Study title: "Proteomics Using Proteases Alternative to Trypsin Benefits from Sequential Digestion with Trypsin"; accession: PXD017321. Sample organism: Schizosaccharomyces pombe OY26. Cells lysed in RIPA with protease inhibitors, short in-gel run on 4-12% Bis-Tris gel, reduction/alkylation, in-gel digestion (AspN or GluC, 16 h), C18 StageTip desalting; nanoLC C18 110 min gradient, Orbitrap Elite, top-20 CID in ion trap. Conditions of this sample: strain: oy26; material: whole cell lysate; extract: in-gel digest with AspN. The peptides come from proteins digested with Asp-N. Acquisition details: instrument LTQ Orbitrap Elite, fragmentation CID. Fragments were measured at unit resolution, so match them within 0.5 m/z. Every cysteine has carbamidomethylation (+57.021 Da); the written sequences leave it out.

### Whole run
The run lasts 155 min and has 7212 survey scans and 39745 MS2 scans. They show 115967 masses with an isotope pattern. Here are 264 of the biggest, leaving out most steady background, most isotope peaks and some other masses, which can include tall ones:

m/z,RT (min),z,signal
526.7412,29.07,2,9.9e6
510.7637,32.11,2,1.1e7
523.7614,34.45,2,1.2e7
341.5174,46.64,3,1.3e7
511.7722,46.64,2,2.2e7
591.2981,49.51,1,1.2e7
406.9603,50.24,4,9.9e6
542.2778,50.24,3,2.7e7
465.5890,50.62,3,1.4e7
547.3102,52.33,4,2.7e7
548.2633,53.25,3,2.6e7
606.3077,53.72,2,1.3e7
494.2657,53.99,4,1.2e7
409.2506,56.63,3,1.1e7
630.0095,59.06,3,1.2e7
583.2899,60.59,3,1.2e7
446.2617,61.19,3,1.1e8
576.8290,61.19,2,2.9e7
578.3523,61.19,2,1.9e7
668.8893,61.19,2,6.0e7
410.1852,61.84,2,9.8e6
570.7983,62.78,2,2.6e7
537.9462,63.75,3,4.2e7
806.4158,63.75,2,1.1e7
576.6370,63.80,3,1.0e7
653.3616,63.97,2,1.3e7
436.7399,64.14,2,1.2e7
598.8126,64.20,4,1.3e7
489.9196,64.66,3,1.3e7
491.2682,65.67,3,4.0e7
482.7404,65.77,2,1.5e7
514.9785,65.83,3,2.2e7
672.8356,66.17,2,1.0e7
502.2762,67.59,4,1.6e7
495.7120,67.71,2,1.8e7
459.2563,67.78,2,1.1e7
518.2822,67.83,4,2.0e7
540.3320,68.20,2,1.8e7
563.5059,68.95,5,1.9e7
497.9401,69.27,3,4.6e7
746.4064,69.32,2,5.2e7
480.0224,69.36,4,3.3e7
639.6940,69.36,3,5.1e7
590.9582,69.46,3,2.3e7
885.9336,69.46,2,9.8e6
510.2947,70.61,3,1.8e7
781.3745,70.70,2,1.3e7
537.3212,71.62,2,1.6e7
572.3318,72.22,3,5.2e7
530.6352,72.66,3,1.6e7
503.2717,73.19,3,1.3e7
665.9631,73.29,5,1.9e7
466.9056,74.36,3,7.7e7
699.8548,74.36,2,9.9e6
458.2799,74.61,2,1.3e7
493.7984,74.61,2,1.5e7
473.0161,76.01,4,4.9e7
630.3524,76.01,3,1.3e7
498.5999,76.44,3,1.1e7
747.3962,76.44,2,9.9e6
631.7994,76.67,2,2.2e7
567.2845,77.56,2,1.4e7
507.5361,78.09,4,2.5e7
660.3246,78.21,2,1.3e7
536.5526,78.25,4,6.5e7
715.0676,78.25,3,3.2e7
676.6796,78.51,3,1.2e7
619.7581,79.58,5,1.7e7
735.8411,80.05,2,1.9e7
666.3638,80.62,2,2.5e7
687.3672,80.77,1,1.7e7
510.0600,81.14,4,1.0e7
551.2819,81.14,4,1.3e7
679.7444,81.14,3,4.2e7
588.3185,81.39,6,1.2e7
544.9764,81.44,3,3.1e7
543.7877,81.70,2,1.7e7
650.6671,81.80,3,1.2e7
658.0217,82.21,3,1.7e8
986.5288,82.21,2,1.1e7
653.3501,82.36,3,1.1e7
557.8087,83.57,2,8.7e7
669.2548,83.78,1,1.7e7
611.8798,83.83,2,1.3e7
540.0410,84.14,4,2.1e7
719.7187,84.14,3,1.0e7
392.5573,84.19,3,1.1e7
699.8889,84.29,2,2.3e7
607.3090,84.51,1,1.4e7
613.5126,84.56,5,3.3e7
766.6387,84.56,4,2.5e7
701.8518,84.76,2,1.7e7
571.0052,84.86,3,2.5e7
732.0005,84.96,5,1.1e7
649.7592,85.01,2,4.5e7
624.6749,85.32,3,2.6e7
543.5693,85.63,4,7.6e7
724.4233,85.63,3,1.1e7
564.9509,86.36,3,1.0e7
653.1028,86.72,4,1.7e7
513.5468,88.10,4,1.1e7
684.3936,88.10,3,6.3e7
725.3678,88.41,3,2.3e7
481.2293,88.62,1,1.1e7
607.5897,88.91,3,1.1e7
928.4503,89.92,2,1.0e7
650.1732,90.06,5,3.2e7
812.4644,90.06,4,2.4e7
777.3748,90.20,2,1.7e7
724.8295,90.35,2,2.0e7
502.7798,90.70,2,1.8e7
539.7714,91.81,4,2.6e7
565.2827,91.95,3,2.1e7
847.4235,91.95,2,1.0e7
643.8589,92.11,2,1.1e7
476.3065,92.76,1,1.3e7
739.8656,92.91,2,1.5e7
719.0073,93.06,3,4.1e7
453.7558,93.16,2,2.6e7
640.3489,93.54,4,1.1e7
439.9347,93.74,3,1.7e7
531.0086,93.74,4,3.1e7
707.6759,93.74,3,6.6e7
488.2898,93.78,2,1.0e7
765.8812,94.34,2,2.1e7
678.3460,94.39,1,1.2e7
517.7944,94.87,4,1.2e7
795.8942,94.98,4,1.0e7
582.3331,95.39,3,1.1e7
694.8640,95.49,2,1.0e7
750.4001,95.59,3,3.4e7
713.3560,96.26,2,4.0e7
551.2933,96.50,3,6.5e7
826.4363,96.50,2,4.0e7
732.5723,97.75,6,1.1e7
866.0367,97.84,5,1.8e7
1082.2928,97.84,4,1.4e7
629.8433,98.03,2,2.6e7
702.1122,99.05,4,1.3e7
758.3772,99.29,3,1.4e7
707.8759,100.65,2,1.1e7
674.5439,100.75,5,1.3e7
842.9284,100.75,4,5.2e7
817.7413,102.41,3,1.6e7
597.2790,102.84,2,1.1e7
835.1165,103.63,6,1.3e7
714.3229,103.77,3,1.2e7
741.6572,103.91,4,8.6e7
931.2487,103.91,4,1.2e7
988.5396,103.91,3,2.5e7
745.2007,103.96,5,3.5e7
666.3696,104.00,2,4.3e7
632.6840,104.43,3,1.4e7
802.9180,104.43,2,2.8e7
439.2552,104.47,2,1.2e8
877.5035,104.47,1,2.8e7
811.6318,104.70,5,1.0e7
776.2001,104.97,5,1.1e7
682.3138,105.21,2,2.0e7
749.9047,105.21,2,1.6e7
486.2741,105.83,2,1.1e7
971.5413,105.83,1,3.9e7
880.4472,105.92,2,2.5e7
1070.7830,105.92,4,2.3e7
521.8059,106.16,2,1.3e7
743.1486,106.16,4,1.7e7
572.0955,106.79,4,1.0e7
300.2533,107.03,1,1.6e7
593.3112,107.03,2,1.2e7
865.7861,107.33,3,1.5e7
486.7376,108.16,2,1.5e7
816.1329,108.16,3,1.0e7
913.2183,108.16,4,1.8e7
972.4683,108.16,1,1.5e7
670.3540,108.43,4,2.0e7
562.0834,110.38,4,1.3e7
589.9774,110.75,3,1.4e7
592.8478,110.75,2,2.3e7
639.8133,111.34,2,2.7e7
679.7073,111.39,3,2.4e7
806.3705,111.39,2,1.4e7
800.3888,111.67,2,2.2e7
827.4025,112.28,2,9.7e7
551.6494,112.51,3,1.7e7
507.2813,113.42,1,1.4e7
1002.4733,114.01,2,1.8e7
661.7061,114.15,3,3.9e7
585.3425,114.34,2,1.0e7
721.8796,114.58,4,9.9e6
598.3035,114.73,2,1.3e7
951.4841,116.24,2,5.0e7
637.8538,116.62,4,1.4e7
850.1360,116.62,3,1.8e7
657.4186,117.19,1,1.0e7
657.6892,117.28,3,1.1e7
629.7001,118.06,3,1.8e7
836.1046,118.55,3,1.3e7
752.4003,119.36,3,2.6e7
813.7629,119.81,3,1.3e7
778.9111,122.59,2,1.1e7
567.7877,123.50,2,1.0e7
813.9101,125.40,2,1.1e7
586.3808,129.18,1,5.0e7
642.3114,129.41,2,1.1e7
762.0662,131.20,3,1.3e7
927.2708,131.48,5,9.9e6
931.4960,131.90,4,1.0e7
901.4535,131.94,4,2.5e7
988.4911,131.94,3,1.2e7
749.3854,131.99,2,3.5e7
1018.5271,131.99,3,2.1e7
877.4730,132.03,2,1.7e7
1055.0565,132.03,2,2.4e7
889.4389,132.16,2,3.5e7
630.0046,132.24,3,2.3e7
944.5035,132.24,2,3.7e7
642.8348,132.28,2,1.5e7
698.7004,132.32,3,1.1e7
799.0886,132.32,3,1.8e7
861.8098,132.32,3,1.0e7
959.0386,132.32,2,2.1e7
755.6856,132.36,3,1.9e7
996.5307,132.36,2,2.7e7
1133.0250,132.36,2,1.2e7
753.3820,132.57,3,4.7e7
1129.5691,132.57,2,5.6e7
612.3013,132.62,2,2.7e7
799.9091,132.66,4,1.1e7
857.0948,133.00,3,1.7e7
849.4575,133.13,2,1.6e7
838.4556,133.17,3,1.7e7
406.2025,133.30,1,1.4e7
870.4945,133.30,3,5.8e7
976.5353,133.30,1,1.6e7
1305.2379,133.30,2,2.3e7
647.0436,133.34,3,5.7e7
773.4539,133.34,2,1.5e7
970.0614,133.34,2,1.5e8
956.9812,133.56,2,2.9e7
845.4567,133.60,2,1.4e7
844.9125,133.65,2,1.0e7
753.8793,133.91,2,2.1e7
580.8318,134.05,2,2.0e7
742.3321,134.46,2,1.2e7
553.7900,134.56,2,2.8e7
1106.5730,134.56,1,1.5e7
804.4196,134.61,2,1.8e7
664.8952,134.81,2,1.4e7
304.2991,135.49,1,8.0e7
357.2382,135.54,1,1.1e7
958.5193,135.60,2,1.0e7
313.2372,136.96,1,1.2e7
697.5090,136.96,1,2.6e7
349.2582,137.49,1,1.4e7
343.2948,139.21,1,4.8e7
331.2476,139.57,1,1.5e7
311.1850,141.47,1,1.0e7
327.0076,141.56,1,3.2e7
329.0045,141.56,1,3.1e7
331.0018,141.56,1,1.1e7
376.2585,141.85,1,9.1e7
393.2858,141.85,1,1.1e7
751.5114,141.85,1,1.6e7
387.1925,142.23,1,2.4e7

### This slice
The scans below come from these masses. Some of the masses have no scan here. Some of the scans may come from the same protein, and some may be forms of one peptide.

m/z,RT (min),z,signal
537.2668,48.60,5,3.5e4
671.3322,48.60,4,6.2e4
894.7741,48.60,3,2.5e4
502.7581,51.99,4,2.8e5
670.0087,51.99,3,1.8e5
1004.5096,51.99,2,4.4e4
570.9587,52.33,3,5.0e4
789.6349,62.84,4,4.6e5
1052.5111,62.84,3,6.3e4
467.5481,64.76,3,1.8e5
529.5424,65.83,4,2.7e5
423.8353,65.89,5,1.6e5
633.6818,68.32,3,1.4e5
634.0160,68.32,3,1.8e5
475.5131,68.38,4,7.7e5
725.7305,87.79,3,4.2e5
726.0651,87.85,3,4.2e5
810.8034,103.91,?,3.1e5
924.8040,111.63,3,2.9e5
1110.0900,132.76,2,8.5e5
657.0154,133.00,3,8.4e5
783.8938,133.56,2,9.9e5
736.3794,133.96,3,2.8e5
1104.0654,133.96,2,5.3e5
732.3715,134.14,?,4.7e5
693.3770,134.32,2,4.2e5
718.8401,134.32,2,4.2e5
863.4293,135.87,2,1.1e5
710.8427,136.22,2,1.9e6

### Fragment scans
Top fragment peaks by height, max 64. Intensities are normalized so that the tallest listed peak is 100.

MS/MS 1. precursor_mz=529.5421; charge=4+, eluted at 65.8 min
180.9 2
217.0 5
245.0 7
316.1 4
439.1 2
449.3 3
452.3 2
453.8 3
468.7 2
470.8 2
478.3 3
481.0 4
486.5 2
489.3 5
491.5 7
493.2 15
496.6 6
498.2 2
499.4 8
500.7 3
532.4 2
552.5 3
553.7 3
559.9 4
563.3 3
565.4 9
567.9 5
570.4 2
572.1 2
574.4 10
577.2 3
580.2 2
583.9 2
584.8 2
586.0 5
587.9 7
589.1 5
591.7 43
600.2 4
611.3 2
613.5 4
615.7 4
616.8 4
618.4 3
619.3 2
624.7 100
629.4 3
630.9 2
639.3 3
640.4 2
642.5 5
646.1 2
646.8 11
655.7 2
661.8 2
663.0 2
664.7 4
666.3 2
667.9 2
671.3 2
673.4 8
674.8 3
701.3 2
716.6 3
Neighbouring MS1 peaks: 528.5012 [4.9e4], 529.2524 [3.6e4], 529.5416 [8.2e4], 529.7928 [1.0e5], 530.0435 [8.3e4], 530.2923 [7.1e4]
Top hit: DEVARISGLAKAHKIPLHC (0.98)
Source protein: Probable low-specificity L-threonine aldolase (gly1, O13940)
Peak labels: [(624.7, "y17+++"), (591.7, "y16+++"), (493.2, "b14+++"), (646.8, "b18+++"), (245.0, "b2"), (639.3, "y5")]

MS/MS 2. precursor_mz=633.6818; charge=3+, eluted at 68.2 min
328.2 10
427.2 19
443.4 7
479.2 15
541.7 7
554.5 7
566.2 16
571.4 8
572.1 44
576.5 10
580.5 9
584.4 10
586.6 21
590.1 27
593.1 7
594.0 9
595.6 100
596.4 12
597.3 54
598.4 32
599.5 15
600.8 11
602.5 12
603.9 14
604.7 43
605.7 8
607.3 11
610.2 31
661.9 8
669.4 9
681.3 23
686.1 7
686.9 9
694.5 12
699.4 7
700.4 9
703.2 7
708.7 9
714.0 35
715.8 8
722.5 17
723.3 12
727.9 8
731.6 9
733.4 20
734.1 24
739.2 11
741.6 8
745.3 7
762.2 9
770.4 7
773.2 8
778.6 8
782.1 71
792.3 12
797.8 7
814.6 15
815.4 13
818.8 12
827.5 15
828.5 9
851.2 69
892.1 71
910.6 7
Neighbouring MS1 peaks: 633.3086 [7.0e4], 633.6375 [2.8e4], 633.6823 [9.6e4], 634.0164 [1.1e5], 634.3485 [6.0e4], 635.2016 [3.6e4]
Top hit: DLARWATEQVKRQARA (0.99)
Source protein: Importin subunit beta-1 (kap95, O13864)
Peak labels: [(595.6, "y15+++"), (427.2, "y4-H2O"), (722.5, "y12++"), (479.2, "y8++"), (594.0, "y10++"), (727.9, "b12++")]

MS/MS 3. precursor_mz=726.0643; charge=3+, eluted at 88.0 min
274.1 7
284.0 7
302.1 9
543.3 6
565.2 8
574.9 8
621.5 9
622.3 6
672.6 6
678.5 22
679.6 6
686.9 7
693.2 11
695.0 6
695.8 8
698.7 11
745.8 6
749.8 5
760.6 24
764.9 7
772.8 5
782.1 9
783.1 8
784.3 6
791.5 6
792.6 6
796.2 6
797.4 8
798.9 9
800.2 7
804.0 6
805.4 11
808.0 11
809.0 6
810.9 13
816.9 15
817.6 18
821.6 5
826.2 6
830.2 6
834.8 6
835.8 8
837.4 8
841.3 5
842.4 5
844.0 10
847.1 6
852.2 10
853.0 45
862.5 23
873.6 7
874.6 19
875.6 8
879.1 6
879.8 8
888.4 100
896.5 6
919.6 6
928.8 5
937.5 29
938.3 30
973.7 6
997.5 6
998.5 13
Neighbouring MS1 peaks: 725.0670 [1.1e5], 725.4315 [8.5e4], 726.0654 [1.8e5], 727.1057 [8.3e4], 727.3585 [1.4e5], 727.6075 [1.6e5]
Top hit: DWVAALLNSGKTKISSQQTK as its M+1 isotope (0.98)
Source protein: Importin subunit beta-1 (kap95, O13864)
Peak labels: [(888.4, "y17++"), (937.5, "y18++"), (760.6, "y14++"), (678.5, "y6"), (816.9, "y15++"), (808.0, "y15-H2O++"), (693.2, "b13++"), (302.1, "b2"), (574.9, "y10++"), (274.1, "a2"), (791.5, "y7"), (679.6, "y6 M+1"), (543.3, "b5"), (919.6, "y8")]

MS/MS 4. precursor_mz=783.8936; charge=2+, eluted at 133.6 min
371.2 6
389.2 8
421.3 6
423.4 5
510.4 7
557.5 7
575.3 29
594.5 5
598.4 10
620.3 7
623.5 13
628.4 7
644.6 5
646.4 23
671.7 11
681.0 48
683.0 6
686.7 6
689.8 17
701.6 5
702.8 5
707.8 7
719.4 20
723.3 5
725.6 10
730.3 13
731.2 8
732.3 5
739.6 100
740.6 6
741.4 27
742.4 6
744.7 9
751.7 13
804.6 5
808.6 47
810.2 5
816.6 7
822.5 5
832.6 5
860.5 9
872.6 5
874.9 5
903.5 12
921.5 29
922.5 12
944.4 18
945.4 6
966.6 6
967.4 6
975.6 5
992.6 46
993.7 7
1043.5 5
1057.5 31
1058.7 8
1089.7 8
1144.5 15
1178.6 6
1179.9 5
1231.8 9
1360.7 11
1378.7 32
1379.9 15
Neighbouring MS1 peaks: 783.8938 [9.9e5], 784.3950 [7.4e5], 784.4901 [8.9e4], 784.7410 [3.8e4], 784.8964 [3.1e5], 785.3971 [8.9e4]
Top hit: DTTAWALGQISSFVA (0.99)
Source protein: Importin subunit beta-1 (kap95, O13864)
Peak labels: [(808.6, "y8"), (992.6, "y10"), (1378.7, "b13"), (1057.5, "b10"), (921.5, "y9"), (575.3, "b5"), (741.4, "b7-H2O"), (646.4, "b6"), (944.4, "b9"), (1144.5, "b11"), (1379.9, "b13 M+1"), (623.5, "y6"), (903.5, "y9-H2O"), (922.5, "y9 M+1"), (1360.7, "b13-H2O"), (1231.8, "b12 or y12-H2O"), (1058.7, "b10 M+1"), (389.2, "b4"), (628.4, "b6-H2O"), (993.7, "y10 M+1"), (510.4, "y5"), (1178.6, "y11"), (945.4, "b9 M+1"), (371.2, "b4-H2O"), (975.6, "y10-NH3")]

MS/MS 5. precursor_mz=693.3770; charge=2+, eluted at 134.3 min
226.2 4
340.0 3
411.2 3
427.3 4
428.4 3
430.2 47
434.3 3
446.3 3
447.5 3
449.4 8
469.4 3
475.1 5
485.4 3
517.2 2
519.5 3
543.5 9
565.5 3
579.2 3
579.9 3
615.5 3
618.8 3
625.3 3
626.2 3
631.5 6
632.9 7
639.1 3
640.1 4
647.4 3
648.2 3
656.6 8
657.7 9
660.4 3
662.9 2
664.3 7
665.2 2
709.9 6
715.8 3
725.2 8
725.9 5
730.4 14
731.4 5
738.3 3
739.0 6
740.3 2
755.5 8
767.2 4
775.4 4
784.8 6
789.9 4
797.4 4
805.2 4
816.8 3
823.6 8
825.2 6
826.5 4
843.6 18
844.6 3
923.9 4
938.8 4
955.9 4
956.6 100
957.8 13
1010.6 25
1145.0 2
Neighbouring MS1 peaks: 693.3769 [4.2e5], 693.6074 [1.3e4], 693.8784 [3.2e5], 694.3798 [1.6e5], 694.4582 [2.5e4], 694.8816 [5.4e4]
Top hit: DLFPSAVLIPQW (0.99)
Source protein: Uncharacterized protein C17C9.11c (SPAC17C9.11c, Q10483)
Peak labels: [(956.6, "b9"), (430.2, "y3"), (1010.6, "y9"), (843.6, "b8"), (730.4, "b7"), (543.5, "y4"), (755.5, "y6"), (656.6, "y5"), (631.5, "b6"), (731.4, "b7 M+1"), (826.5, "y7"), (844.6, "b8 M+1")]

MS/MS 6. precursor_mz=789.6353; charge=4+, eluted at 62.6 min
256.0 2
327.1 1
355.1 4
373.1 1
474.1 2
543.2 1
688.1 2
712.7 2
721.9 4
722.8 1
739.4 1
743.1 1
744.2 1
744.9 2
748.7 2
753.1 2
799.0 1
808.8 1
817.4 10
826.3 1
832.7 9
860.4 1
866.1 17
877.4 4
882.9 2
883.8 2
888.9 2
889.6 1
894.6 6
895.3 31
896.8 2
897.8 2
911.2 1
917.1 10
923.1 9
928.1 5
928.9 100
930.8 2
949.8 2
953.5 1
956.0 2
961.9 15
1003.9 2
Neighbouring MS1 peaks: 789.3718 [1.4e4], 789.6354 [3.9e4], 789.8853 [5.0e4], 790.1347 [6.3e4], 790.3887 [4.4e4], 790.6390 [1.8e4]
Top hit: [+42.0106]-SGSVTSTTTETRLCPSNQGSAKKYRPWN (0.90)
Source protein: Probable low-specificity L-threonine aldolase (gly1, O13940)
Peak labels: [(928.9, "y24+++"), (895.3, "y23+++"), (866.1, "y22+++"), (961.9, "y25+++"), (817.4, "y14++"), (721.9, "y18+++"), (355.1, "b4-H2O"), (896.8, "y15++")]

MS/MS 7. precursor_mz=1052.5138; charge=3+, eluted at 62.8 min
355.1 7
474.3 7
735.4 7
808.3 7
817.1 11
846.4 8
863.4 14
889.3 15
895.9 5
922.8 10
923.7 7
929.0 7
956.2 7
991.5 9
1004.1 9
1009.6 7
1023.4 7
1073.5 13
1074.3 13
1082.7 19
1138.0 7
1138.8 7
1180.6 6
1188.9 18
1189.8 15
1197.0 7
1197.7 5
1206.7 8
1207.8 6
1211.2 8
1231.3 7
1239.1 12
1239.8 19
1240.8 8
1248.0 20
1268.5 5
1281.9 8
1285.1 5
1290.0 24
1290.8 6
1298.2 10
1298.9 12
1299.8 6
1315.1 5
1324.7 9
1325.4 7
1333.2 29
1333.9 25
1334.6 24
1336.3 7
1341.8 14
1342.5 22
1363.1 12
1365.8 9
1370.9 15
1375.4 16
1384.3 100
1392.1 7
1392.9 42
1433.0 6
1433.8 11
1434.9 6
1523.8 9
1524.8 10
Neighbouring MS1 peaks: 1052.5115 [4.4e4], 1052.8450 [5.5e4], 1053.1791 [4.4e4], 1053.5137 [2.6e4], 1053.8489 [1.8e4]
Top hit: [+42.0106]-SGSVTSTTTETRLCPSNQGSAKKYRPWN (0.90)
Source protein: Probable low-specificity L-threonine aldolase (gly1, O13940)
Peak labels: [(1334.6, "y11"), (1248.0, "y21++"), (1370.9, "b25++"), (1341.8, "y23++"), (863.4, "y6"), (817.1, "y14++"), (1298.2, "y22++"), (1524.8, "b14 M+1"), (991.5, "y7"), (1004.1, "b19++"), (1523.8, "b14"), (846.4, "y6-NH3 or b9-H2O"), (1211.2, "b23++"), (1206.7, "y10"), (1009.6, "y27+++"), (1197.0, "y20++"), (735.4, "y5"), (474.3, "b5"), (1392.1, "y24++"), (355.1, "b4-H2O"), (1207.8, "y10 M+1")]

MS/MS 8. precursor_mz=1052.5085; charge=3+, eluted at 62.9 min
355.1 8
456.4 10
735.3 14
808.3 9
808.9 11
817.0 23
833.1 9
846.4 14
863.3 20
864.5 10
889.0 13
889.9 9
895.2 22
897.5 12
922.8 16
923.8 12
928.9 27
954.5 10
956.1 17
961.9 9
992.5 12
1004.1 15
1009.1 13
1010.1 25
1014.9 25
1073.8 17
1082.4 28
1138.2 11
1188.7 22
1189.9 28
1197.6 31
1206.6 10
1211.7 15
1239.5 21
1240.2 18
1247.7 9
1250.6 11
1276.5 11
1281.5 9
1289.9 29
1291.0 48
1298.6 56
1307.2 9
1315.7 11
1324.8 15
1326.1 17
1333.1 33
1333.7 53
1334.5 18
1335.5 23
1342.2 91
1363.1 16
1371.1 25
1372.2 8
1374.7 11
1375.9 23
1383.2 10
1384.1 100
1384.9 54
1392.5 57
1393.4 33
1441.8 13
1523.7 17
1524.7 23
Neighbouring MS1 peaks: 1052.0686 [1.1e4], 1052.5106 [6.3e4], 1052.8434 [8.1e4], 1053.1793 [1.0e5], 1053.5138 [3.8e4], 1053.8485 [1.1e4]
Same precursor as scan 7 and at about the same time. Shared peaks include that scan's b25++, y5, y6, y10, y14++, y21++, y22++ and y24++.
Top hit: [+42.0106]-SGSVTSTTTETRLCPSNQGSAKKYRPWN (0.99)
Source protein: Probable low-specificity L-threonine aldolase (gly1, O13940)
Peak labels: [(1392.5, "y24++"), (1298.6, "y22++"), (1082.4, "y18++"), (1371.1, "b25++"), (817.0, "y14++"), (863.3, "y6"), (1523.7, "b14"), (1004.1, "b19++"), (735.3, "y5"), (846.4, "b9-H2O or y6-NH3"), (1441.8, "y25++"), (1250.6, "b12"), (1206.6, "y10"), (1247.7, "y21++"), (355.1, "b4-H2O")]

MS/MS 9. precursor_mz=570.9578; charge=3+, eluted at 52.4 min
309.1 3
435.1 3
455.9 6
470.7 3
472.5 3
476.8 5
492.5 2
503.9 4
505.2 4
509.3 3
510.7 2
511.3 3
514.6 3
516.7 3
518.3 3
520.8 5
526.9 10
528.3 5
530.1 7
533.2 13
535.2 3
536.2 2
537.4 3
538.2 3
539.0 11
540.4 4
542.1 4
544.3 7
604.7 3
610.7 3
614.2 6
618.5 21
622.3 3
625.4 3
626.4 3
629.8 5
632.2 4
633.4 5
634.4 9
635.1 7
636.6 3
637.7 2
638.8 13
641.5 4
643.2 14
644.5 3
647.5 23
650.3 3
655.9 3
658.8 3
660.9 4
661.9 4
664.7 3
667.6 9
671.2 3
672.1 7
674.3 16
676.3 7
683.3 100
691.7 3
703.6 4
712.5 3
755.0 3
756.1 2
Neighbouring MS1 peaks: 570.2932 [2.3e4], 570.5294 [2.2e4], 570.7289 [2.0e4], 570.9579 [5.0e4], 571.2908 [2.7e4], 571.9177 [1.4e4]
Top hit: DSSKSEMEALKAKSIS (0.90)
Source protein: Uncharacterized protein C3G9.05 (SPAC3G9.05, O42869)
Peak labels: [(647.5, "y12++"), (634.4, "b6"), (633.4, "y6")]

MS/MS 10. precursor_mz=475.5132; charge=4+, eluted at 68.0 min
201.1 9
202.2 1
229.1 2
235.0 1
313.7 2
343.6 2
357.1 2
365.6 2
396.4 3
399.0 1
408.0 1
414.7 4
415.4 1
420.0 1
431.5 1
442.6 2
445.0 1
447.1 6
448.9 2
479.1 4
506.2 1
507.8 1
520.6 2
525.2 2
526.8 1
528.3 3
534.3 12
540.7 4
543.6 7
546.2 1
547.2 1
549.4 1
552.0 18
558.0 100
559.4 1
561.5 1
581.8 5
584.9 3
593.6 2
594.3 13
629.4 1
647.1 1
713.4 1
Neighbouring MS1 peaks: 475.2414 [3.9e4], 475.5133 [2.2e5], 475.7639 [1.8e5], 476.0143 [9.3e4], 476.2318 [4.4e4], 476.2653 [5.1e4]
Top hit: DLARWATEQVKRQARA (0.99)
Source protein: Importin subunit beta-1 (kap95, O13864)
Peak labels: [(558.0, "y14+++"), (552.0, "b14+++ or y14-H2O+++"), (594.3, "y10++"), (534.3, "y13+++ or y9-H2O++"), (201.1, "a2"), (543.6, "y9++"), (479.1, "y8++"), (584.9, "y10-H2O++"), (396.4, "y10+++")]

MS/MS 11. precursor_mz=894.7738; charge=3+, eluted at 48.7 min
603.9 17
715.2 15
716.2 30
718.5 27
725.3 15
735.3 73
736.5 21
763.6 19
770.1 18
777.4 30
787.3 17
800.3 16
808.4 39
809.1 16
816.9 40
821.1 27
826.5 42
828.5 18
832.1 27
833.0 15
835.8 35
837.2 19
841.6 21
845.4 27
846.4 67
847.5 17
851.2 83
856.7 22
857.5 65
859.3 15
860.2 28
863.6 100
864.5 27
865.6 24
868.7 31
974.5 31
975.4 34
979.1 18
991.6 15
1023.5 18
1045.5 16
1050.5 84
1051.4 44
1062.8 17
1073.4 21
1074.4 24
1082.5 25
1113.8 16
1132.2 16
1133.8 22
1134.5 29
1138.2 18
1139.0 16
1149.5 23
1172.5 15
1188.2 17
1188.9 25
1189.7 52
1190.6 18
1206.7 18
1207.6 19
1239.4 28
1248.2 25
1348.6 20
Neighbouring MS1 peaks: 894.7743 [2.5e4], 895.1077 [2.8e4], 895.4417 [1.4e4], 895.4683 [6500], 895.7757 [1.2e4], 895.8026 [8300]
Against scan 8, this peptide measures about 473.20 Da lighter. The peaks in common include that scan's y5, y6, y10 and y14++. Moved by the same mass: that scan's b12 to 777.4 (b7 here), b14 to 1050.5 (b9 here).
Top hit: STTTETRLCPSNQGSAKKYRPWN (0.99)
Source protein: Probable low-specificity L-threonine aldolase (gly1, O13940)
Peak labels: [(863.6, "y6"), (1050.5, "b9"), (735.3, "y5"), (846.4, "b16++"), (1051.4, "b9 M+1"), (816.9, "y14++"), (974.5, "b18++"), (777.4, "b7"), (864.5, "y6 M+1"), (1149.5, "y9"), (736.5, "y5 M+1"), (1348.6, "b12"), (1206.7, "y10"), (1045.5, "y8-NH3"), (991.6, "y7")]

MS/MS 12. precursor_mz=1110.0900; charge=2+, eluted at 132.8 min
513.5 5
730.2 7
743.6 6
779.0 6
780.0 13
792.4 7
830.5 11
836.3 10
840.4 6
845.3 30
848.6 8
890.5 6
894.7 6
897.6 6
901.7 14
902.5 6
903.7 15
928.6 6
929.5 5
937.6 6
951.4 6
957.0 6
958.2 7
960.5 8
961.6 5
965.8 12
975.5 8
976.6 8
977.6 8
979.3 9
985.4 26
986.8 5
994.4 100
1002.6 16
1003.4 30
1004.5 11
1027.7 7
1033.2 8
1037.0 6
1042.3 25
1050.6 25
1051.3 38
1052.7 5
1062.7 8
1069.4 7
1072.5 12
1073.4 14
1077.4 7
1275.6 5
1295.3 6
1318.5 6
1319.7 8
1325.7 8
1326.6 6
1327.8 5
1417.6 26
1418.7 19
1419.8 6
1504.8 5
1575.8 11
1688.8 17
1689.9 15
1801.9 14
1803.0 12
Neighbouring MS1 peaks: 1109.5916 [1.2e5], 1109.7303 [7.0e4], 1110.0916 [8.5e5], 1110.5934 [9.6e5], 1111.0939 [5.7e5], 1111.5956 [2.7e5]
Top hit: DAINPEIHLSPMVSALLQGLT (0.99)
Source protein: Importin subunit beta-1 (kap95, O13864)
Peak labels: [(994.4, "b19++"), (1003.4, "b9"), (1417.6, "b13"), (985.4, "b9-H2O"), (1050.6, "b20++"), (1418.7, "b13 M+1"), (1688.8, "b16"), (903.7, "y17++"), (1689.9, "b16 M+1"), (1801.9, "b17"), (901.7, "y9 or b17++"), (1073.4, "b10-NH3"), (1803.0, "b17 M+1"), (1072.5, "b10-H2O"), (965.8, "b18++"), (1575.8, "b15"), (1004.5, "b9 M+1"), (975.5, "a9"), (960.5, "y18++"), (1318.5, "b12"), (890.5, "b8"), (1504.8, "b14"), (1052.7, "y20++")]

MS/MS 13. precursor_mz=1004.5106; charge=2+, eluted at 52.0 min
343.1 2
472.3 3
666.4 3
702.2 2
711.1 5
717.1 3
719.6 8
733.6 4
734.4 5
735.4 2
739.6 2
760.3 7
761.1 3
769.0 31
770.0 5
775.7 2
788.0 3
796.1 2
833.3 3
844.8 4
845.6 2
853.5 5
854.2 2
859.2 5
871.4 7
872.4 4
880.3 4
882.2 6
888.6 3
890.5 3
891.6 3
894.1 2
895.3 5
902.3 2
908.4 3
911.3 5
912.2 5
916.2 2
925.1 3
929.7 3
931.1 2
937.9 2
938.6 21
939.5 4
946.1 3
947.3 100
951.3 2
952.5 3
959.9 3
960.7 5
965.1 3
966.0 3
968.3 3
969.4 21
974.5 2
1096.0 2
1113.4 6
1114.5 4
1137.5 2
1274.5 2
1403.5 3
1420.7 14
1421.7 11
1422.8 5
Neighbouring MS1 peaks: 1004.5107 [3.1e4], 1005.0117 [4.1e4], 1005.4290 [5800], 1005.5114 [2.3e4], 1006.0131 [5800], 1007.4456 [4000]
Top hit: DLNEVPARQNHGFARAAAA (0.99)
Source protein: Importin subunit beta-1 (kap95, O13864)
Peak labels: [(947.3, "y18++"), (769.0, "y15++"), (1420.7, "y14-NH3"), (1421.7, "y14-NH3 M+1"), (719.6, "y14++"), (871.4, "y9"), (1113.4, "y11"), (734.4, "y8"), (895.3, "b8"), (1114.5, "y11 M+1"), (872.4, "y9 M+1"), (472.3, "b4"), (968.3, "y10-NH3"), (343.1, "b3"), (1274.5, "b11"), (1137.5, "b10"), (735.4, "y8 M+1")]

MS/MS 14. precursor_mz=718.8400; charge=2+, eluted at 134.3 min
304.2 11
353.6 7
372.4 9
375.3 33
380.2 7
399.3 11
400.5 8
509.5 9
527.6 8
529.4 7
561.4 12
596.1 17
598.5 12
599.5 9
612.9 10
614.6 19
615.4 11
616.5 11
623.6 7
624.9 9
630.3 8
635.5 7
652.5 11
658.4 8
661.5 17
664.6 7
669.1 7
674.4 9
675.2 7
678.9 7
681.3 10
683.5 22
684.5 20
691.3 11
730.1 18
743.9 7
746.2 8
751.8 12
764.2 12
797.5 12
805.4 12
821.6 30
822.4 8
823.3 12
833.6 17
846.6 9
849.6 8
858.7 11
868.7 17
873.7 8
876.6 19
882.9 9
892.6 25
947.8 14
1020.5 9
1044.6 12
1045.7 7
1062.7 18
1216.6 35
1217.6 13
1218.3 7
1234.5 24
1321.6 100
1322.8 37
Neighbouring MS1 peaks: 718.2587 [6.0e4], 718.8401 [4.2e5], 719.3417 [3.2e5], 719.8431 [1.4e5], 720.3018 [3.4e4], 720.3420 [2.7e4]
Top hit: [+42.0106]-M[+15.9949]NAGEFLAQTLSP (0.99)
Source protein: Importin subunit beta-1 (kap95, O13864)
Peak labels: [(1321.6, "b12"), (1322.8, "b12 M+1"), (1216.6, "b11-H2O"), (375.3, "b3"), (821.6, "b7"), (892.6, "b8"), (1234.5, "b11"), (876.6, "y8"), (1062.7, "y10"), (598.5, "y6-H2O"), (1044.6, "y10-H2O"), (561.4, "b5"), (691.3, "b6-NH3"), (616.5, "y6"), (304.2, "b2"), (399.3, "y4-H2O"), (1020.5, "b9")]

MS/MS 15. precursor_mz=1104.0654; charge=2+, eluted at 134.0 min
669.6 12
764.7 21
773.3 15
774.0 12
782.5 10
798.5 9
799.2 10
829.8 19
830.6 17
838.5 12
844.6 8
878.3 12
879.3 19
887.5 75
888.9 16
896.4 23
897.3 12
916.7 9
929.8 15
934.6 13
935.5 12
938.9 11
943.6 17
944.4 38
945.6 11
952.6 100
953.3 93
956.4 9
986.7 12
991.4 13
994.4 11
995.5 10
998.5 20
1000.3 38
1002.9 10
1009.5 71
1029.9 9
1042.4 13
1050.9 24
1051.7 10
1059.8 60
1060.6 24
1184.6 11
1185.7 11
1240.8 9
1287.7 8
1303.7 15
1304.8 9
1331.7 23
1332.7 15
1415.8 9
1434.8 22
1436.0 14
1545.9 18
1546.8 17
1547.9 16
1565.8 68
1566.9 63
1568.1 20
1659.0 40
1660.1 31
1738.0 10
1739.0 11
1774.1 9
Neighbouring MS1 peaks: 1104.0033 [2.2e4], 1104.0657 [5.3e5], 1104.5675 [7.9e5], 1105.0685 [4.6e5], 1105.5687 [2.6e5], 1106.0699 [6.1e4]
Top hit: DLIQPYVHSMFTLLNMITA (0.90)
Source protein: Importin subunit beta-1 (kap95, O13864)
Peak labels: [(952.6, "b16++"), (1059.8, "b18++"), (1659.0, "b14"), (1660.1, "b14 M+1"), (1331.7, "b11"), (1545.9, "b13"), (1546.8, "b13 M+1"), (1332.7, "b11 M+1"), (1739.0, "y15 M+1"), (1184.6, "b10"), (1738.0, "y15"), (1415.8, "b12-NH3")]

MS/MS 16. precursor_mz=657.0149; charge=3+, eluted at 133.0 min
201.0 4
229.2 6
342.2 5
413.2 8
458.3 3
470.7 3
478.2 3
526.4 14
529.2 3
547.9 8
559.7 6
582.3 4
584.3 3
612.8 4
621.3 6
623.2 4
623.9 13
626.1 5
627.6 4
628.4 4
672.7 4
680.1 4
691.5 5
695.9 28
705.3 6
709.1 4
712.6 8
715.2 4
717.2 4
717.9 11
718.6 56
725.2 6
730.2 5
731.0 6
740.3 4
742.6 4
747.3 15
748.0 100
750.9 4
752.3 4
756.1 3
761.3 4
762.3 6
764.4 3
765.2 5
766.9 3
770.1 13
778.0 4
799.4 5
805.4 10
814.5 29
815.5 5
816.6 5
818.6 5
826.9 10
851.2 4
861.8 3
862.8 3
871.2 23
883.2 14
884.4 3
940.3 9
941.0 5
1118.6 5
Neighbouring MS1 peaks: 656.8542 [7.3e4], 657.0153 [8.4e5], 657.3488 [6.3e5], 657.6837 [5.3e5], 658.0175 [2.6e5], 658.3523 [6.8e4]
Top hit: DILPVLLKLLCNQDEDA (0.99)
Source protein: Importin subunit beta-1 (kap95, O13864)
Peak labels: [(814.5, "y14++"), (871.2, "y15++"), (883.2, "b15++"), (805.4, "y14-H2O++"), (940.3, "b16++"), (229.2, "b2"), (1118.6, "b10"), (818.6, "b14++"), (342.2, "b3"), (851.2, "y7"), (764.4, "b7")]

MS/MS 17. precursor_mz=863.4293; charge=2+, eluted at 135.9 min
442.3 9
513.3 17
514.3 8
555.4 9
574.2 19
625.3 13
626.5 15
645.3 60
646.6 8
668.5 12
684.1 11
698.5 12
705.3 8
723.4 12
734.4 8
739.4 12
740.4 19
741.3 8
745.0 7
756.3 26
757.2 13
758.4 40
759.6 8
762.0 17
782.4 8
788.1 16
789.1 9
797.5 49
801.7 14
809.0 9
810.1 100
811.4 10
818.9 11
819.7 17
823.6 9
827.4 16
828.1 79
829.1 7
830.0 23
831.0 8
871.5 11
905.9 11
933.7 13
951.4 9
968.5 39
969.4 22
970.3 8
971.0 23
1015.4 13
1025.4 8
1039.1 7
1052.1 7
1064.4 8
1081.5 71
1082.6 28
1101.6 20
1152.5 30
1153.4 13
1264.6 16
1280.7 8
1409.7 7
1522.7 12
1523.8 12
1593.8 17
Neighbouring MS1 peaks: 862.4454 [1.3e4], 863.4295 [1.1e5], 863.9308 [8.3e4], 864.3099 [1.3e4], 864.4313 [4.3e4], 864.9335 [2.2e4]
Top hit: DFAQYMVLLAQELAN (0.99)
Source protein: Importin subunit beta-1 (kap95, O13864)
Peak labels: [(1081.5, "b9"), (645.3, "y6"), (758.4, "y7"), (968.5, "b8"), (1152.5, "b10"), (1082.6, "b9 M+1"), (756.3, "b6"), (969.4, "b8 M+1"), (1101.6, "y10"), (740.4, "y7-H2O"), (574.2, "y5"), (1593.8, "b14"), (1264.6, "y11"), (827.4, "a7"), (757.2, "b6 M+1"), (1153.4, "b10 M+1"), (625.3, "b5"), (1523.8, "b13 M+1"), (1522.7, "b13"), (871.5, "y8"), (951.4, "b8-NH3"), (1064.4, "b9-NH3"), (1280.7, "b11"), (1409.7, "b12")]

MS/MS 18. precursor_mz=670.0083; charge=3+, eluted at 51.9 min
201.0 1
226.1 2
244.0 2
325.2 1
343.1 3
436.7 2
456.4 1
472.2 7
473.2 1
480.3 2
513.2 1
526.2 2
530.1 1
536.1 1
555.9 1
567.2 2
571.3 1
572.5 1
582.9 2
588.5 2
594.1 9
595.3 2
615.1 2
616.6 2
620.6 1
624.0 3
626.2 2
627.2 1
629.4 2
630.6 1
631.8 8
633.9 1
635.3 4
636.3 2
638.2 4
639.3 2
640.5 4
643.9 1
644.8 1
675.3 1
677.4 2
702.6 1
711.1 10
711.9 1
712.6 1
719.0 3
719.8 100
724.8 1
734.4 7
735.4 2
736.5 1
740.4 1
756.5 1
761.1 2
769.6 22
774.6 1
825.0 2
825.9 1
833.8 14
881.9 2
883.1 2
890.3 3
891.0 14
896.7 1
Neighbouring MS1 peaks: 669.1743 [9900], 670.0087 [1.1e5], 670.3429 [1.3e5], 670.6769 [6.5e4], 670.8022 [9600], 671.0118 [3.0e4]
Same neutral mass as scan 13, in a different charge state and at about the same time. Shared peaks include scan 13's b3, b4, y8 and y14++.
Top hit: DLNEVPARQNHGFARAAAA (0.99)
Source protein: Importin subunit beta-1 (kap95, O13864)
Peak labels: [(719.8, "y14++"), (833.8, "y16++"), (711.1, "y14-NH3++"), (594.1, "y17+++"), (631.8, "y18+++"), (472.2, "b4"), (734.4, "y8"), (635.3, "y12++"), (343.1, "b3"), (735.4, "y8 M+1"), (473.2, "b4 M+1")]

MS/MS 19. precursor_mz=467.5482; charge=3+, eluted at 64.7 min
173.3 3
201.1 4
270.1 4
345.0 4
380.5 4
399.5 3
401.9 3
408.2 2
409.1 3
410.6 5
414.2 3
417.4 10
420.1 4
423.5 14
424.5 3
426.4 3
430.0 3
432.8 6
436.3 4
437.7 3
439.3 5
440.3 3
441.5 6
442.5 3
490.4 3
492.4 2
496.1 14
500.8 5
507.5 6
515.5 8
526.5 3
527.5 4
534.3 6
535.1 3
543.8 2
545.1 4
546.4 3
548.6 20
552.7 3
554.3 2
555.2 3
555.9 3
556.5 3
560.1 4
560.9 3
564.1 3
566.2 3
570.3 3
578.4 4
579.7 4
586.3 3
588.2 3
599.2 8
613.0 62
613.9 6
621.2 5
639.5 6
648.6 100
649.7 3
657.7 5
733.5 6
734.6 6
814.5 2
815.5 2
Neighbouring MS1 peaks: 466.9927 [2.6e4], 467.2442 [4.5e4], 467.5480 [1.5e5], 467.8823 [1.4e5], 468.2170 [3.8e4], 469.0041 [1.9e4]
Top hit: DEMRRIMYEAS (0.80)
Source protein: Probable low-specificity L-threonine aldolase (gly1, O13940), if the peptide is right
Peak labels: [(648.6, "b10++"), (613.0, "b9++"), (548.6, "b8++"), (423.5, "y10-H2O+++")]

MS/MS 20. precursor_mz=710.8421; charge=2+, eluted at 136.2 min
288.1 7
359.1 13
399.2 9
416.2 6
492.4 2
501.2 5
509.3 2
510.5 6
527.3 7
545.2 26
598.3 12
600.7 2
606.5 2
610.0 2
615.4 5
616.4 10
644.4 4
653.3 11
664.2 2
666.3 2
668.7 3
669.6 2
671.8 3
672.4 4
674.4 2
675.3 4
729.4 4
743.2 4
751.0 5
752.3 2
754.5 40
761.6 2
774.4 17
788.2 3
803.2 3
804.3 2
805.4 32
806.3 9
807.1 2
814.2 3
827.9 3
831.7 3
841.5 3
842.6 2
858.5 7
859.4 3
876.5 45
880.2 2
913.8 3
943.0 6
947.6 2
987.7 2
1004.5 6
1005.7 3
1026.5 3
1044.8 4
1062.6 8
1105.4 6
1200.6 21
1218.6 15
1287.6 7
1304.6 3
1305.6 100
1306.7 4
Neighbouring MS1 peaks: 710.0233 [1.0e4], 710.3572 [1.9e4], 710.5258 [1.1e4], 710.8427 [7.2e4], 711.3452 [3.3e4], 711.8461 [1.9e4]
Against scan 14, the neutral mass is about 16.00 Da lighter. The peaks in common include that scan's y6, y8 and y10. Moved by the same mass: scan 14's b2 to 288.1, b3 to 359.1, b5 to 545.2, b7 to 805.4, b9 to 1004.5.
Top hit: [+42.0106]-MNAGEFLAQTLSP (0.99)
Source protein: Importin subunit beta-1 (kap95, O13864)
Peak labels: [(1305.6, "b12"), (876.5, "y8"), (805.4, "b7"), (545.2, "b5"), (1200.6, "b11-H2O"), (1218.6, "b11"), (359.1, "b3"), (598.3, "y6-H2O"), (616.4, "y6"), (399.2, "b4-NH3 or y4-H2O"), (806.3, "b7 M+1"), (1062.6, "y10"), (288.1, "b2"), (1287.6, "b12-H2O"), (416.2, "b4"), (1004.5, "b9"), (1105.4, "b10"), (729.4, "y7"), (1306.7, "b12 M+1"), (675.3, "b6-NH3"), (664.2, "a6")]

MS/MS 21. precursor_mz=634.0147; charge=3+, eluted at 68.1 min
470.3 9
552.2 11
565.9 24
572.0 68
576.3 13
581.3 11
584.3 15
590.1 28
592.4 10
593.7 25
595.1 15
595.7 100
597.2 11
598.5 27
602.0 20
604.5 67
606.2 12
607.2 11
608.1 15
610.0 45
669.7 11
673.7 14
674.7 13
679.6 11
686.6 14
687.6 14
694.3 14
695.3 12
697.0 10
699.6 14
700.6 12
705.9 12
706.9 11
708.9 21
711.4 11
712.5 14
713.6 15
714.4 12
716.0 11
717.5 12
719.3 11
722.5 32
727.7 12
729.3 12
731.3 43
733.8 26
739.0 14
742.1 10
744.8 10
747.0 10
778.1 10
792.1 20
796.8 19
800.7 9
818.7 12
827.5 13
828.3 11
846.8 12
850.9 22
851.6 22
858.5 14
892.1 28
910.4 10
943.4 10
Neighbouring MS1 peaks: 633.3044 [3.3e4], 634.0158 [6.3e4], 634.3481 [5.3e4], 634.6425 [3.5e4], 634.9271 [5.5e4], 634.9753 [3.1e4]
Top hit: DLARWATEQVKRQARA as its M+1 isotope (0.99)
Source protein: Importin subunit beta-1 (kap95, O13864)
Peak labels: [(595.7, "y15+++"), (722.5, "y12++"), (943.4, "b8"), (800.7, "y13++")]

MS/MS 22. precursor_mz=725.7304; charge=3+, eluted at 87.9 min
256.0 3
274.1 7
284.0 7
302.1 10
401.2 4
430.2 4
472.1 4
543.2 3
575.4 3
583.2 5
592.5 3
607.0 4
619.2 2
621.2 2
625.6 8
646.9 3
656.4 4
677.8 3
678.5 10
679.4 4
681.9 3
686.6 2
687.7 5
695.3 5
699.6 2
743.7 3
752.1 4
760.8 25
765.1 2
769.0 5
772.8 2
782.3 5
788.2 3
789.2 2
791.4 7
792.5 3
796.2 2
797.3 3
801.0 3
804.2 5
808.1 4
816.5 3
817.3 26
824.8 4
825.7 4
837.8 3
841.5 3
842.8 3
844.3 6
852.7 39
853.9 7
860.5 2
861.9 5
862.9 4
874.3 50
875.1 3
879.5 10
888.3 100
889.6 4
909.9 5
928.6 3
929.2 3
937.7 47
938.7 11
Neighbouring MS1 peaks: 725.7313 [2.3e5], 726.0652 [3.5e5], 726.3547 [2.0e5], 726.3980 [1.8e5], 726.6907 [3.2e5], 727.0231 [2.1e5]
Top hit: DWVAALLNSGKTKISSQQTK (0.99)
Source protein: Importin subunit beta-1 (kap95, O13864)
Peak labels: [(888.3, "y17++"), (937.7, "y18++"), (852.7, "y16++"), (817.3, "y15++"), (760.8, "y14++"), (879.5, "y17-NH3++ or y17-H2O++"), (302.1, "b2"), (678.5, "y6"), (791.4, "y7"), (274.1, "a2"), (656.4, "b6"), (401.2, "b3"), (472.1, "b4"), (679.4, "y6 M+1"), (543.2, "b5"), (792.5, "y7 M+1")]

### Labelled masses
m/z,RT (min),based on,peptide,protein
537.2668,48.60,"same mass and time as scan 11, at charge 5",STTTETRLCPSNQGSAKKYRPWN,gly1
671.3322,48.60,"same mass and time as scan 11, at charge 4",STTTETRLCPSNQGSAKKYRPWN,gly1
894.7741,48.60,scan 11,STTTETRLCPSNQGSAKKYRPWN,gly1
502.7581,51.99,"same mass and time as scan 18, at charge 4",DLNEVPARQNHGFARAAAA,kap95
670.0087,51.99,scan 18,DLNEVPARQNHGFARAAAA,kap95
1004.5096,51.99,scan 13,DLNEVPARQNHGFARAAAA,kap95
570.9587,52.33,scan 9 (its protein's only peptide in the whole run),DSSKSEMEALKAKSIS,SPAC3G9.05 (rests on one peptide)
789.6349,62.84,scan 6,[+42.0106]-SGSVTSTTTETRLCPSNQGSAKKYRPWN,gly1
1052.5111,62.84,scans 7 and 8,[+42.0106]-SGSVTSTTTETRLCPSNQGSAKKYRPWN,gly1
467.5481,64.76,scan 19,DEMRRIMYEAS (uncertain),"gly1, if the peptide is right"
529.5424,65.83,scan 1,DEVARISGLAKAHKIPLHC,gly1
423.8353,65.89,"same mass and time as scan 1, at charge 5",DEVARISGLAKAHKIPLHC,gly1
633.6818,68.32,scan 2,DLARWATEQVKRQARA,kap95
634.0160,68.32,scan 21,DLARWATEQVKRQARA as its M+1 isotope,kap95
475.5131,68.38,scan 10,DLARWATEQVKRQARA,kap95
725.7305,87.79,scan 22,DWVAALLNSGKTKISSQQTK,kap95
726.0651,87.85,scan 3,DWVAALLNSGKTKISSQQTK as its M+1 isotope,kap95
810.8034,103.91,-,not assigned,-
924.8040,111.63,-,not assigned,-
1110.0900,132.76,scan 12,DAINPEIHLSPMVSALLQGLT,kap95
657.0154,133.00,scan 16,DILPVLLKLLCNQDEDA,kap95
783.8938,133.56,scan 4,DTTAWALGQISSFVA,kap95
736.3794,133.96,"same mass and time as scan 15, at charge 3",DLIQPYVHSMFTLLNMITA,kap95
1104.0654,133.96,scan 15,DLIQPYVHSMFTLLNMITA,kap95
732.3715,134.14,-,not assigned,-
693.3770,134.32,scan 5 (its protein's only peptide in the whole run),DLFPSAVLIPQW,SPAC17C9.11c (rests on one peptide)
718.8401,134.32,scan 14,[+42.0106]-M[+15.9949]NAGEFLAQTLSP,kap95
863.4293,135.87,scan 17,DFAQYMVLLAQELAN,kap95
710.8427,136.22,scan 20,[+42.0106]-MNAGEFLAQTLSP,kap95

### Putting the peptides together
- Scans 1, 6, 7, 8 and 11: 3 peptides of Probable low-specificity L-threonine aldolase (gly1, O13940). These scans cover residues 2-29 and 176-194 of its 376 residues. Scan 19 may belong here too.
- Scans 2, 3, 4, 10, 12, 13, 14, 15, 16, 17, 18, 20, 21 and 22: 9 peptides of Importin subunit beta-1 (kap95, O13864). These scans cover residues 1-13, 32-46, 302-337, 426-461, 775-793 and 828-863 of its 863 residues.